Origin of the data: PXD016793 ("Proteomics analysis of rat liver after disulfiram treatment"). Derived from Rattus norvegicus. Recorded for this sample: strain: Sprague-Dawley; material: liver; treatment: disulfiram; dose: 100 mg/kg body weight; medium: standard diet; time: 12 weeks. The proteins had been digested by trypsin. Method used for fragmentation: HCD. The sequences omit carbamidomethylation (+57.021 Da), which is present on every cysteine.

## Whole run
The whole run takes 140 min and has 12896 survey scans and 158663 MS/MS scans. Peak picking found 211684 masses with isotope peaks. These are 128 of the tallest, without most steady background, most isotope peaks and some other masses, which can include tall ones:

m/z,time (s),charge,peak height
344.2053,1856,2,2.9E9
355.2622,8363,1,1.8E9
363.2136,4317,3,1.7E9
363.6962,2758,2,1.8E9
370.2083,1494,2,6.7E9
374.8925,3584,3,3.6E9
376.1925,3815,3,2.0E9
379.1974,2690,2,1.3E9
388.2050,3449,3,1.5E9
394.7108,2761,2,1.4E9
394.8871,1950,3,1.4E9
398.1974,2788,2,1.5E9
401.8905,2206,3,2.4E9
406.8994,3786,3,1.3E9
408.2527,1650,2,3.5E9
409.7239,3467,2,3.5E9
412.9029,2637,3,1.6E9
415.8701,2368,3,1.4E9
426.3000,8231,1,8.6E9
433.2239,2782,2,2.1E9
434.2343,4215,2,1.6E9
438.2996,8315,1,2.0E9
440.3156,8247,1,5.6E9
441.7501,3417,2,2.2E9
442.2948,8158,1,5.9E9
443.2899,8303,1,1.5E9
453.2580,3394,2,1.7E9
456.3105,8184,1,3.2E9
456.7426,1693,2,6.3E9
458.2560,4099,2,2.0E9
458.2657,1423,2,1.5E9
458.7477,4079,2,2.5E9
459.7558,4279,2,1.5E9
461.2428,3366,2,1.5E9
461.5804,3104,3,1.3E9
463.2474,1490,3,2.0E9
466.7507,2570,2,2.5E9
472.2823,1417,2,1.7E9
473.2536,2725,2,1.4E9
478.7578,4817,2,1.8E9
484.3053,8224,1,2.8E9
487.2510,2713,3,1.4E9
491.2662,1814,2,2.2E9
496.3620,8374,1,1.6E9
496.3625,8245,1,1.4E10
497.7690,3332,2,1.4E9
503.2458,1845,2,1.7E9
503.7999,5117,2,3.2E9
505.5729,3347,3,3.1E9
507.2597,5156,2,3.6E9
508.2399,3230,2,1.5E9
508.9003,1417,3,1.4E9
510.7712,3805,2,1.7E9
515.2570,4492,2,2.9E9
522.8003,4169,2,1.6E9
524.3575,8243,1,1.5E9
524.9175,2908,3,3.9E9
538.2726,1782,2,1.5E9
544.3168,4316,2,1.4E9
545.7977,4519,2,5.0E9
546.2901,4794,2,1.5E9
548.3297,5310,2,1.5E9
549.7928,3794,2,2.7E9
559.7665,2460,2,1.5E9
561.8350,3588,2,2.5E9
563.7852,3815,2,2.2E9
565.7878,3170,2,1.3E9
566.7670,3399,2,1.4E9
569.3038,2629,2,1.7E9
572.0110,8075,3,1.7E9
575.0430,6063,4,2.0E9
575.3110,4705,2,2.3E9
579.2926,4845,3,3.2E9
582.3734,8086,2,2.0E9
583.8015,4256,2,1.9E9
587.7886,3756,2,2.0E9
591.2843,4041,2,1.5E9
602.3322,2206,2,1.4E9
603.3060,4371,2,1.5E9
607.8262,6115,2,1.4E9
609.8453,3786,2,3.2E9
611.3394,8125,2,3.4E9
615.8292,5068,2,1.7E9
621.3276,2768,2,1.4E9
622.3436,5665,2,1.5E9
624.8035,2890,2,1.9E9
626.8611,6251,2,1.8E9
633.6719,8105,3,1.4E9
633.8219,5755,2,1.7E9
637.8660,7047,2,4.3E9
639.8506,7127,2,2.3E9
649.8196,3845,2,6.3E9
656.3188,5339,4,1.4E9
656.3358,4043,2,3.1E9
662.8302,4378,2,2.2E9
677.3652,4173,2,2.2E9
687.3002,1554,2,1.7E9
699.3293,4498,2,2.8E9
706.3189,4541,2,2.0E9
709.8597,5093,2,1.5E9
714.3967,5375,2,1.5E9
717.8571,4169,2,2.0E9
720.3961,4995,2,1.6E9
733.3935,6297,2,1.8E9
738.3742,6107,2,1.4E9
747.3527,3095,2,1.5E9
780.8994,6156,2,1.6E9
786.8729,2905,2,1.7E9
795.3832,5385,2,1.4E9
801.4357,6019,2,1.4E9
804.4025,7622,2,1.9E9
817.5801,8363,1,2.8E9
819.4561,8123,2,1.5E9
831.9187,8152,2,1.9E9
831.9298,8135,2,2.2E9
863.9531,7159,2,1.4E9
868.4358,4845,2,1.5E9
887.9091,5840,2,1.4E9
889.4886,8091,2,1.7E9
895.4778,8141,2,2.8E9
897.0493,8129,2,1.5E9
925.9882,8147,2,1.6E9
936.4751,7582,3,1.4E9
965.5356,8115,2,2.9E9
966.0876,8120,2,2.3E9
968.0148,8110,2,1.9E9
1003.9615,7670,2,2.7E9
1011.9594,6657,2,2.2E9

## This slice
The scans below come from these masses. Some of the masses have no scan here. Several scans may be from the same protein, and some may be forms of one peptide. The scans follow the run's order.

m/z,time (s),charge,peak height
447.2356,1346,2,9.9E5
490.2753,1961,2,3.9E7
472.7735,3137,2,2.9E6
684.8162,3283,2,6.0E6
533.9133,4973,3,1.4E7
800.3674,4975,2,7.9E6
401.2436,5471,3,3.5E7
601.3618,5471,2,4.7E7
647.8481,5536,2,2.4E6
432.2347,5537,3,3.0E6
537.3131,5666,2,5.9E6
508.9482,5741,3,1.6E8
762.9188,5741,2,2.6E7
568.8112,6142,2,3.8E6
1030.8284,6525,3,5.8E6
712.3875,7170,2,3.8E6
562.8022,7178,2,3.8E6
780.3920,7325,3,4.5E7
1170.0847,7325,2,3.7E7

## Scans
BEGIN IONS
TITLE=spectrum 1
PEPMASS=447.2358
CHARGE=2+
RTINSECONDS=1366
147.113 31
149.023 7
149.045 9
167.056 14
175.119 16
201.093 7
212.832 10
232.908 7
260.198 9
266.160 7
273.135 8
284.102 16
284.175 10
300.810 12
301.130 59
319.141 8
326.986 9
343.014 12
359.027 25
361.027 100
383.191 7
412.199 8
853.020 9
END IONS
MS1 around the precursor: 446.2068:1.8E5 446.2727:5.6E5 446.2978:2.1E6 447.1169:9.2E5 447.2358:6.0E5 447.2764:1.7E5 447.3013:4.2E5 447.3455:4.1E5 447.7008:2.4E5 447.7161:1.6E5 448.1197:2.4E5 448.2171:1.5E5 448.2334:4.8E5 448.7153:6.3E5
Annotation: no assignments
Suggested sequence: not identified

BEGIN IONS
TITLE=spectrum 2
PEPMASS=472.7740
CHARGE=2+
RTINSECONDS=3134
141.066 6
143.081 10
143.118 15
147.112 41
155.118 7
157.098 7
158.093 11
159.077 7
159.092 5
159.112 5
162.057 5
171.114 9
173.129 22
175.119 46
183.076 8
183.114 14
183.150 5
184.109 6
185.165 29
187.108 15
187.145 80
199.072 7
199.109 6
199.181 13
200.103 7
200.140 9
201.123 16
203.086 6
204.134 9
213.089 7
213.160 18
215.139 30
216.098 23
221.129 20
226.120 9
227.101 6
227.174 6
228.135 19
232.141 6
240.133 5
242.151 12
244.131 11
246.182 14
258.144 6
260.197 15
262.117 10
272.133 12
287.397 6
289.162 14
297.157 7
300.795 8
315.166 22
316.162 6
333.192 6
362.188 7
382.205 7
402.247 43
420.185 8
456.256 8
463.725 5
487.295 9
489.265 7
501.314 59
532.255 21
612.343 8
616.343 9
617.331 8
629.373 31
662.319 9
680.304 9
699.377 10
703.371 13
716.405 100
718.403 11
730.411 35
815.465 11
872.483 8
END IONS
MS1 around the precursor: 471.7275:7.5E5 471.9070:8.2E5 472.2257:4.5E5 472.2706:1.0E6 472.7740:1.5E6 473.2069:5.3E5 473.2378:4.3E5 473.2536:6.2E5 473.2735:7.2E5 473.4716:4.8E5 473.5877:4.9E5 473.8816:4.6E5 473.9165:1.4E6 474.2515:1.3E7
Annotation: y1 at 175.119, y2 at 289.162, y3 at 402.247, y4 at 501.314, y5 at 629.373, y6 at 716.405, b3 at 228.135, b4 at 315.166, y1-NH3 at 158.093, y2-NH3 at 272.133, y5-NH3 at 612.343, y6-NH3 at 699.377, b4-H2O at 297.157, a3 at 200.140, int(GVS-H2O) at 226.120, int(GVS) at 244.131
Suggested sequence: AGVSQVLNR isolated at M+1 (fairly confident); alternatively TLLQQDVK (doubtful)
Another sequence also explains some of the peaks.

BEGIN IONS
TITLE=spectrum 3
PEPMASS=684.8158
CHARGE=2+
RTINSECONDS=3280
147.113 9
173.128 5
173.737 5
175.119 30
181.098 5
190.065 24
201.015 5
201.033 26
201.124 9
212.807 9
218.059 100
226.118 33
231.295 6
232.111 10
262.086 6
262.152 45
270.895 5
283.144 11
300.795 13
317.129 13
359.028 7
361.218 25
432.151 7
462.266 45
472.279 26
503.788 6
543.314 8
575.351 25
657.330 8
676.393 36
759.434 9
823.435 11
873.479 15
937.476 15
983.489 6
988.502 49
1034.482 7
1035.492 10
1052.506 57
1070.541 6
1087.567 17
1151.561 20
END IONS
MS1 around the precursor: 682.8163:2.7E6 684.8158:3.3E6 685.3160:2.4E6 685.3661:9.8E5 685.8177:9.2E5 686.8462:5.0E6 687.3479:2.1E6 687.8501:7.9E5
Annotation: y1 at 175.119, y2 at 262.152, y3 at 361.218, y4 at 462.266, y5 at 575.351, y6 at 676.393, y7 at 823.435, y8 at 937.476, y9 at 1052.506, y10 at 1151.561, b2 at 218.059, b3 at 317.129, b4 at 432.151, y7-CH4SO at 759.434, y8-CH4SO at 873.479, y9-CH4SO at 988.502, y9-H2O at 1034.482, y9-NH3 at 1035.492, y10-CH4SO at 1087.567, a2 at 190.065, int(TV-CO) at 173.128, int(TV) at 201.124, int(NM[+15.9949]) at 262.086
Suggested sequence: GCVDNM[+15.9949]TLTVSR (confident)
Protein: PDZ and LIM domain protein 1 (Pdlim1, P52944)

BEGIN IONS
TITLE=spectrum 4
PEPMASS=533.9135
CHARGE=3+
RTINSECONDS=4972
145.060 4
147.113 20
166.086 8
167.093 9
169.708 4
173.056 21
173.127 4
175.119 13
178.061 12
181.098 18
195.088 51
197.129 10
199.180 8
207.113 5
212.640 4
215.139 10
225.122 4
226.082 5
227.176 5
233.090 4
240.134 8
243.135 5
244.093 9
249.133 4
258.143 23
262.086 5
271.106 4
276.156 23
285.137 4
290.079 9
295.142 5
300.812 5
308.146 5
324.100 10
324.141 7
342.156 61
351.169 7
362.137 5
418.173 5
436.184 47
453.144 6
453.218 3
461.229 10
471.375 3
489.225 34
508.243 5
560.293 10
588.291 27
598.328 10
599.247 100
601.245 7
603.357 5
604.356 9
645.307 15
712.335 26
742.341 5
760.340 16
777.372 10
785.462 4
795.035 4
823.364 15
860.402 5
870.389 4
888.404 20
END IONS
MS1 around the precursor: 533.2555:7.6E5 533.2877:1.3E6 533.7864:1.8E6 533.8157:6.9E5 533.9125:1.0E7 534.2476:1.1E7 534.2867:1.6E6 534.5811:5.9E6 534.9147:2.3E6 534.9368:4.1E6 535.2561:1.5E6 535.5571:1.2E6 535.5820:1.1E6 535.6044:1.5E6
Annotation: y1 at 147.113, y2 at 276.156, y3 at 436.184, y4 at 599.247, y5 at 712.335, b2 at 195.088, b3 at 342.156, b4 at 489.225, b5 at 588.291, b6 at 645.307, b7 at 760.340, b8 at 888.404, y2-H2O at 258.143, y3-H2O at 418.173, y6-NH3 at 823.364, b3-H2O at 324.141, b7-H2O at 742.341, b8-H2O at 870.389, a2 at 167.093, a4 at 461.229, a8 at 860.402, int(GD-CO) at 145.060, int(GD) at 173.056, int(DQ) at 244.093, int(CE-CO) at 262.086, int(HF) at 285.137, int(CE) at 290.079, int(FF) at 295.142, int(YC) at 324.100, int(YCE) at 453.144
Suggested sequence: GHFFVGDQIYCEK (confident)
Protein: PDZ and LIM domain protein 1 (Pdlim1, P52944)

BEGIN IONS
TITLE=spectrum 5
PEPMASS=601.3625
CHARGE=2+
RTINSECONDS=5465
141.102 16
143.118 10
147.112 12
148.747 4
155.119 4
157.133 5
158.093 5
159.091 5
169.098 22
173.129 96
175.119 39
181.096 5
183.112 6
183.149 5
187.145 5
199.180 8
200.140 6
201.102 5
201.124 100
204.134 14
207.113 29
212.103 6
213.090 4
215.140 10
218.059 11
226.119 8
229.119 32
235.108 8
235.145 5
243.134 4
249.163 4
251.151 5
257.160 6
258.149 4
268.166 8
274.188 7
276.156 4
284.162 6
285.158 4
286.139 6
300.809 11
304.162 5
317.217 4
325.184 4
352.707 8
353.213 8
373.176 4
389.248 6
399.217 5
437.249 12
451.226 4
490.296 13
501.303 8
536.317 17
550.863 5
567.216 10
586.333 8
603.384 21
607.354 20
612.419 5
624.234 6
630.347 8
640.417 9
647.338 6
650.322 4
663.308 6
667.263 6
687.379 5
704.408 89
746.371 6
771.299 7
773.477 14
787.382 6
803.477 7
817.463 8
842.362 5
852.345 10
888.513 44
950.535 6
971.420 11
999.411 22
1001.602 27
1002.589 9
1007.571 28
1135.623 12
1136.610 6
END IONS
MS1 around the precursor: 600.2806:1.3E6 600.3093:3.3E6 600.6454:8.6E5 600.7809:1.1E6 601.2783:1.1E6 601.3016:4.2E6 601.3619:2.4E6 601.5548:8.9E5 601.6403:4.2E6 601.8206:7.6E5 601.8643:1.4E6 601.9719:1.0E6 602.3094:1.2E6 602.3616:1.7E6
Annotation: y1 at 147.112, y3 at 389.248, y4 at 490.296, y5 at 603.384, y7 at 773.477, y8 at 888.513, y9 at 1001.602, y9(2+) at 501.303, b2 at 201.124, b2-H2O at 183.112, a2 at 173.129, int(IDG) at 286.139
Suggested sequence: SLIDGILTNKK (confident)
Protein: 17-beta-hydroxysteroid dehydrogenase 13 (Hsd17b13, Q5M875)

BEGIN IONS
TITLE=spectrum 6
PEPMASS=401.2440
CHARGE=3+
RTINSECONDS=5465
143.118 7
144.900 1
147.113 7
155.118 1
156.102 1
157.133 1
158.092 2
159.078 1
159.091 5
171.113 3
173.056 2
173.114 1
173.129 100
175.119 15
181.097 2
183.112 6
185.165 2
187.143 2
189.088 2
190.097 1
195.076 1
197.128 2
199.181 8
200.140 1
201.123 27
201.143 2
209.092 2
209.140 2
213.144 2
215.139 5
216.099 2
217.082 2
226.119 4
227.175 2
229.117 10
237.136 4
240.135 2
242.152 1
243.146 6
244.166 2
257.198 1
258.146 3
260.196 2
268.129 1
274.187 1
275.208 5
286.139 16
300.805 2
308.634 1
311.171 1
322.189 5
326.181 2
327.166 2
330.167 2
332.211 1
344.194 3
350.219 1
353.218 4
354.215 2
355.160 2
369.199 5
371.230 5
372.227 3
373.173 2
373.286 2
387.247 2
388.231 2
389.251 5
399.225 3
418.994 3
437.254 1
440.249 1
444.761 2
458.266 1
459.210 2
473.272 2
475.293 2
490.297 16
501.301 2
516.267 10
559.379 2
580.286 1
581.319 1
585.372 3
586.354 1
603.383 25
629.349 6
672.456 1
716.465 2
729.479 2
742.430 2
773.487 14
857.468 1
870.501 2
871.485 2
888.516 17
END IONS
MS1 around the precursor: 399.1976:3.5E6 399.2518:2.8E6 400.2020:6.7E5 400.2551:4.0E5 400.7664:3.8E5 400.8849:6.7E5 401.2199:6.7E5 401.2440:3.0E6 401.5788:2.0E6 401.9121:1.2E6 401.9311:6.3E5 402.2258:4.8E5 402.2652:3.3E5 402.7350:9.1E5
The same neutral mass as scan 5, at another charge and at about the same time. The peaks in common include that scan's b2, y1, y3, y4, y5, y7, y8 and y9(2+).
Annotation: y1 at 147.113, y2 at 275.208, y3 at 389.251, y4 at 490.297, y5 at 603.383, y6 at 716.465, y7 at 773.487, y7(2+) at 387.247, y8 at 888.516, y8(2+) at 444.761, y9(2+) at 501.301, b2 at 201.123, y2-H2O at 257.198, y3-NH3 at 372.227, y4-NH3 at 473.272, y5-H2O at 585.372, y5-NH3 at 586.354, y8-H2O at 870.501, y8-NH3 at 871.485, b2-H2O at 183.112, a2 at 173.129, int(GI-CO) at 143.118, int(GI) at 171.113, int(DG) at 173.056, int(LT-CO) at 187.143, int(LT-H2O) at 197.128, int(LI-CO) at 199.181, int(LT) at 215.139, int(TN) at 216.099, int(LI) at 227.175, int(ID) at 229.117, int(NK) at 243.146, int(IDG) at 286.139, int(TNK-H2O) at 326.181, int(TNK) at 344.194, int(LIDG) at 399.225
Suggested sequence: SLIDGILTNKK (confident)
Protein: 17-beta-hydroxysteroid dehydrogenase 13 (Hsd17b13, Q5M875)

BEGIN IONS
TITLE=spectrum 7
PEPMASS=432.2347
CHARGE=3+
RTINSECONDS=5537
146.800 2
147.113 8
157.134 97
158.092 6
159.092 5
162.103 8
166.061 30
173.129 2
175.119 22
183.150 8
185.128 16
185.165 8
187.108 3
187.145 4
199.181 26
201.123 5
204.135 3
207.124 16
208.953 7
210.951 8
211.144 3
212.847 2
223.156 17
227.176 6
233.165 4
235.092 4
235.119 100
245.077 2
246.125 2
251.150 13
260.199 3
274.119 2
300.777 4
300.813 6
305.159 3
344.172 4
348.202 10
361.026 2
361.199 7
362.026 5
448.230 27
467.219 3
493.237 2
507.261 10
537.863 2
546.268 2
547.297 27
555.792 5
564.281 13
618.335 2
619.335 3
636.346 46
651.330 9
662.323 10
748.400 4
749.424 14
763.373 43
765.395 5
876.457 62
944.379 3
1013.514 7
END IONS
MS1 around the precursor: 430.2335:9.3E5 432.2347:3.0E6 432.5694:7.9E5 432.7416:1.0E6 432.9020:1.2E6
Annotation: y1 at 175.119, y2 at 361.199, y3 at 448.230, y4 at 547.297, y5 at 662.323, y6 at 763.373, y7 at 876.457, y8 at 1013.514, y8(2+) at 507.261, y9(2+) at 555.792, b2 at 185.128, b7 at 748.400, y1-NH3 at 158.092, y2-NH3 at 344.172, a2 at 157.134, int(LP-CO) at 183.150, int(VS) at 187.108, int(PH-CO) at 207.124, int(LP) at 211.144, int(HI-CO) at 223.156, int(PH) at 235.119, int(SW-CO) at 246.125, int(HI) at 251.150, int(SW) at 274.119, int(LPH) at 348.202, int(PHITD) at 564.281, imm W at 159.092
Suggested sequence: ALPHITDVSWR (confident)
Protein: COMM domain-containing protein 3 (Commd3, Q6P9U3)

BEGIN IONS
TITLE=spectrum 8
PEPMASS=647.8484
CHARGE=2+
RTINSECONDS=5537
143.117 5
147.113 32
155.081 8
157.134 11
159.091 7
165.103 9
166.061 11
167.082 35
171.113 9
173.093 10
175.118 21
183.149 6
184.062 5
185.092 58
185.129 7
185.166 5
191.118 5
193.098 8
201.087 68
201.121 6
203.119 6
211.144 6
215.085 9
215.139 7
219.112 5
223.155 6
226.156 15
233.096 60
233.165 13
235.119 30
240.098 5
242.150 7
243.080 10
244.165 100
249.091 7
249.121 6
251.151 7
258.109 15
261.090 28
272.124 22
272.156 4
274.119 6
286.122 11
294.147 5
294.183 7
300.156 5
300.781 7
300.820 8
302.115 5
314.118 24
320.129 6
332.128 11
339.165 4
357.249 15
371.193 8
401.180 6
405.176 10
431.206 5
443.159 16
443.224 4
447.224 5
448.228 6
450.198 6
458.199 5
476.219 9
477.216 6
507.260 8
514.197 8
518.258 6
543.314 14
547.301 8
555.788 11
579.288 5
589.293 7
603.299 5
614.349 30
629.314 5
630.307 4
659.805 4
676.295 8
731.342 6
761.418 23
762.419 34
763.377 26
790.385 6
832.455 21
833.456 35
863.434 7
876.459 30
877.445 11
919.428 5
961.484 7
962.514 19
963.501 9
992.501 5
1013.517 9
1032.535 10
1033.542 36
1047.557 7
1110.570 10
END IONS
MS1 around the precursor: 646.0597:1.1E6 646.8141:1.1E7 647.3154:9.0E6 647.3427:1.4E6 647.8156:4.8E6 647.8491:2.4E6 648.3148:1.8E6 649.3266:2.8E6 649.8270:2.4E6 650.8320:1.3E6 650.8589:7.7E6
Same neutral mass as scan 7, at another charge and at about the same time. The peaks in common include that scan's y1, y3, y4, y6, y7, y8, y8(2+) and y9(2+).
Annotation: y1 at 175.118, y3 at 448.228, y4 at 547.301, y6 at 763.377, y7 at 876.459, y8 at 1013.517, y8(2+) at 507.260, y9 at 1110.570, y9(2+) at 555.788, b2 at 185.129, y3-NH3 at 431.206, a2 at 157.134, imm W at 159.091
Suggested sequence: ALPHITDVSWR (fairly confident)
Protein: COMM domain-containing protein 3 (Commd3, Q6P9U3)

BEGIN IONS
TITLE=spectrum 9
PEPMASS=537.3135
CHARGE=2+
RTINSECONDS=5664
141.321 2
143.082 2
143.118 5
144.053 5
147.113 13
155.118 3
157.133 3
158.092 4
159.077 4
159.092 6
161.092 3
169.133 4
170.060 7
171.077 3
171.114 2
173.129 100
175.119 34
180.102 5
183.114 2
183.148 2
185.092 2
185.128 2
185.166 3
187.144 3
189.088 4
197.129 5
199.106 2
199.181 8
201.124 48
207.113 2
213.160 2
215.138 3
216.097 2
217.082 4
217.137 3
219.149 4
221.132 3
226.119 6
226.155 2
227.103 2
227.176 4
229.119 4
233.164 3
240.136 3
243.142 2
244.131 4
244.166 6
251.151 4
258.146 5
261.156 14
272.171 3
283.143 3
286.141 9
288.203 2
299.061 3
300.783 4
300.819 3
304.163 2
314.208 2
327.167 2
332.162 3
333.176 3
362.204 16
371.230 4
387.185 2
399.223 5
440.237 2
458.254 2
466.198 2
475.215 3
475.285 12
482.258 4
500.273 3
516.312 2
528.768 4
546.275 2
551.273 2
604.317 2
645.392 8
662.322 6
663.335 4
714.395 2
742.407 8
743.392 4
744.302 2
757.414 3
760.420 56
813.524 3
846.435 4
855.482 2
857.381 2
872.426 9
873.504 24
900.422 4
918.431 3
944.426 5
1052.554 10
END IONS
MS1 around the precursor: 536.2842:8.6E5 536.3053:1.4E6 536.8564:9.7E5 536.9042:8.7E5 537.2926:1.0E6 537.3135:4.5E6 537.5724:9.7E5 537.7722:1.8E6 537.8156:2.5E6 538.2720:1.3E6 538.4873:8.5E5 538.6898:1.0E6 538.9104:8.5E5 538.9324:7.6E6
Compared with scan 6, the neutral mass is about 128.10 Da lighter. The peaks in common include scan 6's b2 and y1. Moved by the same mass: that scan's y3 to 261.156 (y2 here), y4 to 362.204 (y3 here), y5 to 475.285 (y4 here), y7 to 645.392 (y6 here), y8 to 760.420 (y7 here).
Annotation: y1 at 147.113, y2 at 261.156, y3 at 362.204, y4 at 475.285, y6 at 645.392, y7 at 760.420, y8 at 873.504, b2 at 201.124, b3 at 314.208, y2-NH3 at 244.131, y7-H2O at 742.407, y7-NH3 at 743.392, b2-H2O at 183.114, a2 at 173.129, int(GI-CO) at 143.118, int(GI) at 171.114, int(LT-CO) at 187.144, int(LT-H2O) at 197.129, int(LI-CO) at 199.181, int(LT) at 215.138, int(TN) at 216.097, int(LI) at 227.176, int(ID) at 229.119, int(IDG) at 286.141, int(LIDG) at 399.223
Suggested sequence: SLIDGILTNK (confident)
Protein: 17-beta-hydroxysteroid dehydrogenase 13 (Hsd17b13, Q5M875)

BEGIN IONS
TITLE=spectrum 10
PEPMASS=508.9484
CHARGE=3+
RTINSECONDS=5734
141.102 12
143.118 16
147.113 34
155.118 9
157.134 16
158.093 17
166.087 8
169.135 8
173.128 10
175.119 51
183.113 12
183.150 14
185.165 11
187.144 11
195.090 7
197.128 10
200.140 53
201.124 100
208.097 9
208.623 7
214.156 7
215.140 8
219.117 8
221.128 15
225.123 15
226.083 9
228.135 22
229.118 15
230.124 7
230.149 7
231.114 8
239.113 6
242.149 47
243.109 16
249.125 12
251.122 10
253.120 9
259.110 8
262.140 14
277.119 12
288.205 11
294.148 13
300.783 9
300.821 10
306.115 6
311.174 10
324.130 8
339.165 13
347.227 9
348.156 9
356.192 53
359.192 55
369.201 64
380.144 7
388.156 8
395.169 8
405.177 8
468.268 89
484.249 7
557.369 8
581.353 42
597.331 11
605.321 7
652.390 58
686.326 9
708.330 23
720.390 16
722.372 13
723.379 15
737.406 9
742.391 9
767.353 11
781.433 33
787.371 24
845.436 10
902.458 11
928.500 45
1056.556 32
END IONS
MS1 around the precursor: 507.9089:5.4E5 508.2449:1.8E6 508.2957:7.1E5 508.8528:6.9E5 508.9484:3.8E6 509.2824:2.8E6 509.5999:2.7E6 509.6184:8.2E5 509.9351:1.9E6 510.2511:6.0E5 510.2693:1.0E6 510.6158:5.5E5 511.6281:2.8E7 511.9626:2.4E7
Annotation: y1 at 175.119, y3 at 369.201, y4 at 468.268, y5 at 581.353, y6 at 652.390, y7 at 781.433, y8 at 928.500, y9 at 1056.556, b2 at 242.149, b3 at 356.192, b5 at 597.331, y1-NH3 at 158.093, b2-NH3 at 225.123, b3-NH3 at 339.165, a2 at 214.156, int(FEA) at 348.156, int(QFE) at 405.177, int(QNIQ) at 484.249
Suggested sequence: IQNIQFEAIVGHR (confident)
Protein: 17-beta-hydroxysteroid dehydrogenase 13 (Hsd17b13, Q5M875)
Probable second peptide in the scan: EGHEVVGVFTIPDK, 3+, precursor 509.60. Ions: y1 at 147.113, y2 at 262.140, b3 at 324.130, y3 at 359.192, b7 at 708.330, y6 at 720.390

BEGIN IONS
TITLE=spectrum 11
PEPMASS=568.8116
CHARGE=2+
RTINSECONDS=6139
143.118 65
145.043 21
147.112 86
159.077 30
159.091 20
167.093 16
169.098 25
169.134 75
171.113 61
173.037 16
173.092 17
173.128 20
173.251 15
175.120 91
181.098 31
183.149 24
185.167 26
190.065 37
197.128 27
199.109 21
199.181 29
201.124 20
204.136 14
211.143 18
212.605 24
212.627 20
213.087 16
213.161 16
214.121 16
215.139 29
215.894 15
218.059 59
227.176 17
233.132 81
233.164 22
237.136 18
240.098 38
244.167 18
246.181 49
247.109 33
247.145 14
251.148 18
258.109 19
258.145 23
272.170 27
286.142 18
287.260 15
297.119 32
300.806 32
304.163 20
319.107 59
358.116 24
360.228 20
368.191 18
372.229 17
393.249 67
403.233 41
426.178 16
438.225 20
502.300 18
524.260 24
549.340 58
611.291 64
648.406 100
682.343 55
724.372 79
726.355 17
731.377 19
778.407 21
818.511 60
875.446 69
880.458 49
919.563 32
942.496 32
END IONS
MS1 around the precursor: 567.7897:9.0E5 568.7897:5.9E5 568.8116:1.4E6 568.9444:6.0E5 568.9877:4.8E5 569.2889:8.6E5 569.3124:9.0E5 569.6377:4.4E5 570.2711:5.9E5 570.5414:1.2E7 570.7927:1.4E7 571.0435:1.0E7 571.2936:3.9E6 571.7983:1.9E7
Annotation: y1 at 147.112, y2 at 246.181, y3 at 393.249, y5 at 549.340, y6 at 648.406, y8 at 818.511, y9 at 919.563, b2 at 218.059, b3 at 319.107, b4-H2O at 358.116, b8-H2O at 726.355, a2 at 190.065, int(GVF) at 304.163, int(VGVF) at 403.233
Suggested sequence: CGTGIVGVFVK (confident)
Protein: PDZ and LIM domain protein 1 (Pdlim1, P52944)

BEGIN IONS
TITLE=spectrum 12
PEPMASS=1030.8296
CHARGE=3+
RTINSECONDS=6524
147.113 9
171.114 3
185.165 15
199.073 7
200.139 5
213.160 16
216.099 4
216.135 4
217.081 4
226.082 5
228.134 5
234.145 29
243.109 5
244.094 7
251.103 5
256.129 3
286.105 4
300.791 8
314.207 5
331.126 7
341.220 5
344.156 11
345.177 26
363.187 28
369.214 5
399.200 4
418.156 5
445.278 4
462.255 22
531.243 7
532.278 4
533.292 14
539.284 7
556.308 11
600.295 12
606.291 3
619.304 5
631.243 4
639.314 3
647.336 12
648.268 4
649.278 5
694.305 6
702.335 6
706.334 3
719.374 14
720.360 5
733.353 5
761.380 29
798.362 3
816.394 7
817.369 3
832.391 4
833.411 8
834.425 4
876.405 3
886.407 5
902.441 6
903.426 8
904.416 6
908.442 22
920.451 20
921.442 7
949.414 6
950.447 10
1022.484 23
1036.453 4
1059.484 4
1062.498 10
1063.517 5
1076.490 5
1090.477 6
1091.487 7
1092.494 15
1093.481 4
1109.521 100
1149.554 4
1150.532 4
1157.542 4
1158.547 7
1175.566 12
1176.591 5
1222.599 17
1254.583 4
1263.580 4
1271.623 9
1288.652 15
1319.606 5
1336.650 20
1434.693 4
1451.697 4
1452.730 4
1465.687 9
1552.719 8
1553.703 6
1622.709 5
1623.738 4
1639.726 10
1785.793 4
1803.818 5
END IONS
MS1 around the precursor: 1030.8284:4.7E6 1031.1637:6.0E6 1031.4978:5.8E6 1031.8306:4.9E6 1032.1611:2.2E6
Annotation: y1 at 147.113, y2 at 234.145, y3 at 363.187, y4 at 462.255, y5 at 533.292, y6 at 647.336, y7 at 761.380, y8 at 908.442, y9 at 1022.484, y10 at 1109.521, y11 at 1222.599, y12 at 1336.650, y13 at 1465.687, y13(2+) at 733.353, y14 at 1552.719, b2 at 213.160, b3 at 314.207, b5 at 556.308, b6 at 719.374, b7 at 833.411, b8 at 920.451, b11 at 1175.566, b12 at 1288.652, b13 at 1451.697, y2-H2O at 216.135, y3-H2O at 345.177, y10-NH3 at 1092.494, y12-NH3 at 1319.606, y15-NH3 at 1622.709, y16-NH3 at 1785.793, b5-NH3 at 539.284, b6-NH3 at 702.335, b7-NH3 at 816.394, b8-H2O at 902.441, b8-NH3 at 903.426, b11-H2O at 1157.542, b11-NH3 at 1158.547, b12-NH3 at 1271.623, b13-NH3 at 1434.693, a2 at 185.165, int(GL) at 171.114, int(SE-H2O) at 199.073, int(NI-CO) at 200.139, int(TN) at 216.099, int(SE) at 217.081, int(EN-H2O) at 226.082, int(NI) at 228.134, int(NQ) at 243.109, int(EN) at 244.094, int(YS) at 251.103, int(PTG) at 256.129, int(SEN) at 331.126, int(TNQ) at 344.156, int(PTGL) at 369.214, int(NNAV) at 399.200, int(SSEN) at 418.156, int(PTGLY) at 532.278, int(PTGLYS) at 619.304
Suggested sequence: VITNQYNSPTGLYSSENISNFNNAVESK (confident)
Protein: PDZ and LIM domain protein 1 (Pdlim1, P52944)

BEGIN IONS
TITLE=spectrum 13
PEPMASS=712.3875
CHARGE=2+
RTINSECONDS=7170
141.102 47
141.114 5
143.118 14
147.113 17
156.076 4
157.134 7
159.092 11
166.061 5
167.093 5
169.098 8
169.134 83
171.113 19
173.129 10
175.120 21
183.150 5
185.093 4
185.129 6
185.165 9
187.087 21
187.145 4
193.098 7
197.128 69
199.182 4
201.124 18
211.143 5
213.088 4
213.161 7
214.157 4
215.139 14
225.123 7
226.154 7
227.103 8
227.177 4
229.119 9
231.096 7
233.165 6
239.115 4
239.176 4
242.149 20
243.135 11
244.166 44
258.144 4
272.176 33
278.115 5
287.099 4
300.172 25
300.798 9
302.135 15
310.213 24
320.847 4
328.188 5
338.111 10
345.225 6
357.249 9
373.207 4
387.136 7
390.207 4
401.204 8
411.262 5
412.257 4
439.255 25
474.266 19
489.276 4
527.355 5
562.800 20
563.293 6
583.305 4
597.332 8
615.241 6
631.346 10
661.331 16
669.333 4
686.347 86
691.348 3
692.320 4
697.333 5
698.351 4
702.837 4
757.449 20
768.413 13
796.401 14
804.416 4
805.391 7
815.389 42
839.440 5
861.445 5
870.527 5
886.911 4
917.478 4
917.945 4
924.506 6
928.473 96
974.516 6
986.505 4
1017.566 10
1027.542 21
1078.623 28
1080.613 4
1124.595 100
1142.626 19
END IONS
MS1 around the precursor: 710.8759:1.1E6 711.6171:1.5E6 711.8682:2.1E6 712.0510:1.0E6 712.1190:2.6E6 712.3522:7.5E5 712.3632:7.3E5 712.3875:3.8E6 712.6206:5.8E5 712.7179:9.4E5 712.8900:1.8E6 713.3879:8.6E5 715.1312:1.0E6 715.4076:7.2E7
Annotation: y1 at 175.120, y3 at 345.225, y4 at 474.266, y6 at 686.347, y7 at 815.389, y8 at 928.473, y9 at 1027.542, y10 at 1124.595, y10(2+) at 562.800, b2 at 300.172, a2 at 272.176, int(PVL) at 310.213, int(PVLE) at 439.255, imm W at 159.092
Suggested sequence: LWPVLEPDEVAR (fairly confident)
Protein: 17-beta-hydroxysteroid dehydrogenase 13 (Hsd17b13, Q5M875)

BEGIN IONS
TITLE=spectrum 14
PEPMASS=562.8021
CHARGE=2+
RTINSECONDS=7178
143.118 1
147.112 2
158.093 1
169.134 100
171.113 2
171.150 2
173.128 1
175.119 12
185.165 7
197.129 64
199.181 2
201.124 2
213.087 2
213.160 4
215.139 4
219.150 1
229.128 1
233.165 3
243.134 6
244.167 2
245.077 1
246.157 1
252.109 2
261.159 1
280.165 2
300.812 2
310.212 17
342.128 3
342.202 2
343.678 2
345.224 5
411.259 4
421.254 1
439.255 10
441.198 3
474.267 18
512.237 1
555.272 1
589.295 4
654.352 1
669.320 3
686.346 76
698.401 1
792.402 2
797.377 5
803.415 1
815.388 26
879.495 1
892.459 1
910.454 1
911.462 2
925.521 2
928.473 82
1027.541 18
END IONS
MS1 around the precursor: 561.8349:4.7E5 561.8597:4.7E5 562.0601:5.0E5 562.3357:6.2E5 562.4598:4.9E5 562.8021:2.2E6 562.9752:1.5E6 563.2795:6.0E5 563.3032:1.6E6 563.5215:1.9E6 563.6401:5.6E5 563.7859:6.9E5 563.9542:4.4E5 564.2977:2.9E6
Relative to scan 13, this peptide measures about 299.17 Da lighter. Shared peaks include that scan's y1, y3, y4, y6, y7, y8 and y9.
Annotation: y1 at 175.119, y2 at 246.157, y3 at 345.224, y4 at 474.267, y5 at 589.295, y6 at 686.346, y6(2+) at 343.678, y7 at 815.388, y8 at 928.473, y9 at 1027.541, b2 at 197.129, b3 at 310.212, b4 at 439.255, y1-NH3 at 158.093, y2-NH3 at 229.128, y6-NH3 at 669.320, y7-H2O at 797.377, y8-H2O at 910.454, a2 at 169.134, a4 at 411.259, int(VA-CO) at 143.118, int(VA) at 171.113, int(VL-CO) at 185.165, int(PD) at 213.087, int(VL) at 213.160, int(LE-CO) at 215.139, int(LE) at 243.134, int(DE) at 245.077, int(EPD) at 342.128, int(VLE) at 342.202, int(PDEV) at 441.198, int(PDEVA) at 512.237
Suggested sequence: PVLEPDEVAR (confident)
Protein: 17-beta-hydroxysteroid dehydrogenase 13 (Hsd17b13, Q5M875)

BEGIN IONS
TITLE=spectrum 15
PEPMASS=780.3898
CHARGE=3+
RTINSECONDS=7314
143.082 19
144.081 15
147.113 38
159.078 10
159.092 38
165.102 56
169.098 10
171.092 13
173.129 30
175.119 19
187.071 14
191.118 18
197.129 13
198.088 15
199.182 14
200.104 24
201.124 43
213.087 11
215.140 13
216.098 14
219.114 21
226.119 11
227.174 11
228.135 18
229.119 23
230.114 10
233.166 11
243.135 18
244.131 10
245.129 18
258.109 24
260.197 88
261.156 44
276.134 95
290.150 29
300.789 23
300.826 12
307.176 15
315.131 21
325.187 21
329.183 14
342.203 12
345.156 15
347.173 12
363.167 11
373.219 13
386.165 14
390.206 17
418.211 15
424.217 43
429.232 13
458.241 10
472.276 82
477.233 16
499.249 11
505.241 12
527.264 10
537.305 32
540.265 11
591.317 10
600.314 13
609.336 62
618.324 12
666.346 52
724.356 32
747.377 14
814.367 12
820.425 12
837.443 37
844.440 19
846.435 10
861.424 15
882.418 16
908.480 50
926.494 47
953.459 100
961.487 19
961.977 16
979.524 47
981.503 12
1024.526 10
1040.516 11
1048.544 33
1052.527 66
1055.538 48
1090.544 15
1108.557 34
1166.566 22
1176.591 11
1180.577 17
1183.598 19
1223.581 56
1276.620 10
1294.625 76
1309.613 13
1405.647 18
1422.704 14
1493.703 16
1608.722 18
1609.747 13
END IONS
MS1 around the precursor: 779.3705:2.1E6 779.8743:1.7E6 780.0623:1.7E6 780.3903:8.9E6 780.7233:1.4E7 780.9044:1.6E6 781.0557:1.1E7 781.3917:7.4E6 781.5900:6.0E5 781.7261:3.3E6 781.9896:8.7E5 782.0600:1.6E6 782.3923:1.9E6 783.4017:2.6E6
Annotation: y1 at 147.113, y2 at 260.197, y4 at 472.276, y5 at 609.336, y6 at 724.356, y7 at 837.443, y8 at 908.480, y9 at 979.524, y10 at 1108.557, y11 at 1223.581, y12 at 1294.625, y13 at 1422.704, y14 at 1493.703, y14(2+) at 747.377, y15 at 1608.722, y16(2+) at 861.424, y18(2+) at 961.487, b2 at 143.082, b3 at 290.150, b4 at 418.211, b5 at 505.241, b6 at 618.324, b8 at 846.435, y5-H2O at 591.317, y7-NH3 at 820.425, y10-H2O at 1090.544, y12-H2O at 1276.620, y13-NH3 at 1405.647, b6-H2O at 600.314, int(DAQ) at 315.131, int(QSL) at 329.183, int(LLD) at 342.203, int(FQS-H2O) at 345.156, int(AFQ) at 347.173, int(FQS) at 363.167, int(DAQA) at 386.165, int(SLLD) at 429.232
Suggested sequence: AAFQSLLDAQADEAALDHPDLK (confident)
Protein: COMM domain-containing protein 3 (Commd3, Q6P9U3)

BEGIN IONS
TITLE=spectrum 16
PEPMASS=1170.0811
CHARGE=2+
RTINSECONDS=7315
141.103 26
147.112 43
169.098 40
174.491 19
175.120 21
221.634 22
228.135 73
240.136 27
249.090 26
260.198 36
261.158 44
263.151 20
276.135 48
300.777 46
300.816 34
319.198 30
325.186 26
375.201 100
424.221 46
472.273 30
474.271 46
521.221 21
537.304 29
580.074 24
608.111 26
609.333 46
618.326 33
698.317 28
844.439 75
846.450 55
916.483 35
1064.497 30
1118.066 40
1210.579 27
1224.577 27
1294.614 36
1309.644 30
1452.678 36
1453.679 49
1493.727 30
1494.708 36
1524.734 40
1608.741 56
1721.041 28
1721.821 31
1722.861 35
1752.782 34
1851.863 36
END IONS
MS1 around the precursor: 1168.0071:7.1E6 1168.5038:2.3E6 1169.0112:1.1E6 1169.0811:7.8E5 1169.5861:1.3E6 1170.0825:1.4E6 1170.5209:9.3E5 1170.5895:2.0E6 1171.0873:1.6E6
The same neutral mass as scan 15, at another charge and at about the same time. Shared peaks include that scan's b8, y1, y2, y4, y5, y12, y14 and y15.
Annotation: y1 at 147.112, y2 at 260.198, y4 at 472.273, y5 at 609.333, y12 at 1294.614, y14 at 1493.727, y15 at 1608.741, y16 at 1721.821, b6 at 618.326, b8 at 846.450
Suggested sequence: AAFQSLLDAQADEAALDHPDLK (fairly confident)
Protein: COMM domain-containing protein 3 (Commd3, Q6P9U3)

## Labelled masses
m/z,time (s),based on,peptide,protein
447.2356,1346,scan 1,not assigned,-
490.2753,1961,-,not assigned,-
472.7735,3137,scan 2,AGVSQVLNR isolated at M+1,-
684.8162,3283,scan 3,GCVDNM[+15.9949]TLTVSR,Pdlim1
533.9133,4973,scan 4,GHFFVGDQIYCEK,Pdlim1
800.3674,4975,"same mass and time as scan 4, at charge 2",GHFFVGDQIYCEK,Pdlim1
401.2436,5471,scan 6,SLIDGILTNKK,Hsd17b13
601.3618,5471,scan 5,SLIDGILTNKK,Hsd17b13
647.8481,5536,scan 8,ALPHITDVSWR,Commd3
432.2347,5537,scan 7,ALPHITDVSWR,Commd3
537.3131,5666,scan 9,SLIDGILTNK,Hsd17b13
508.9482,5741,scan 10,IQNIQFEAIVGHR,Hsd17b13
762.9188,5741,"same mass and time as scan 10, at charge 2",IQNIQFEAIVGHR,Hsd17b13
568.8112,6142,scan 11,CGTGIVGVFVK,Pdlim1
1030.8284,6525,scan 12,VITNQYNSPTGLYSSENISNFNNAVESK,Pdlim1
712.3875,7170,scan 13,LWPVLEPDEVAR,Hsd17b13
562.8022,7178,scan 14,PVLEPDEVAR,Hsd17b13
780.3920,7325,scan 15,AAFQSLLDAQADEAALDHPDLK,Commd3
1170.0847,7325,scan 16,AAFQSLLDAQADEAALDHPDLK,Commd3

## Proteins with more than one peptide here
- Scans 3, 4, 11 and 12: 4 peptides of PDZ and LIM domain protein 1 (Pdlim1, P52944). These scans cover residues 72-83, 137-164, 261-271 and 295-307 of its 327 residues.
- Scans 5, 6, 9, 10, 13 and 14: 5 peptides of 17-beta-hydroxysteroid dehydrogenase 13 (Hsd17b13, Q5M875). These scans cover residues 233-255 and 284-296 of its 300 residues.
- Scans 7, 8, 15 and 16: 2 peptides of COMM domain-containing protein 3 (Commd3, Q6P9U3). These scans cover residues 31-52 and 121-131 of its 195 residues.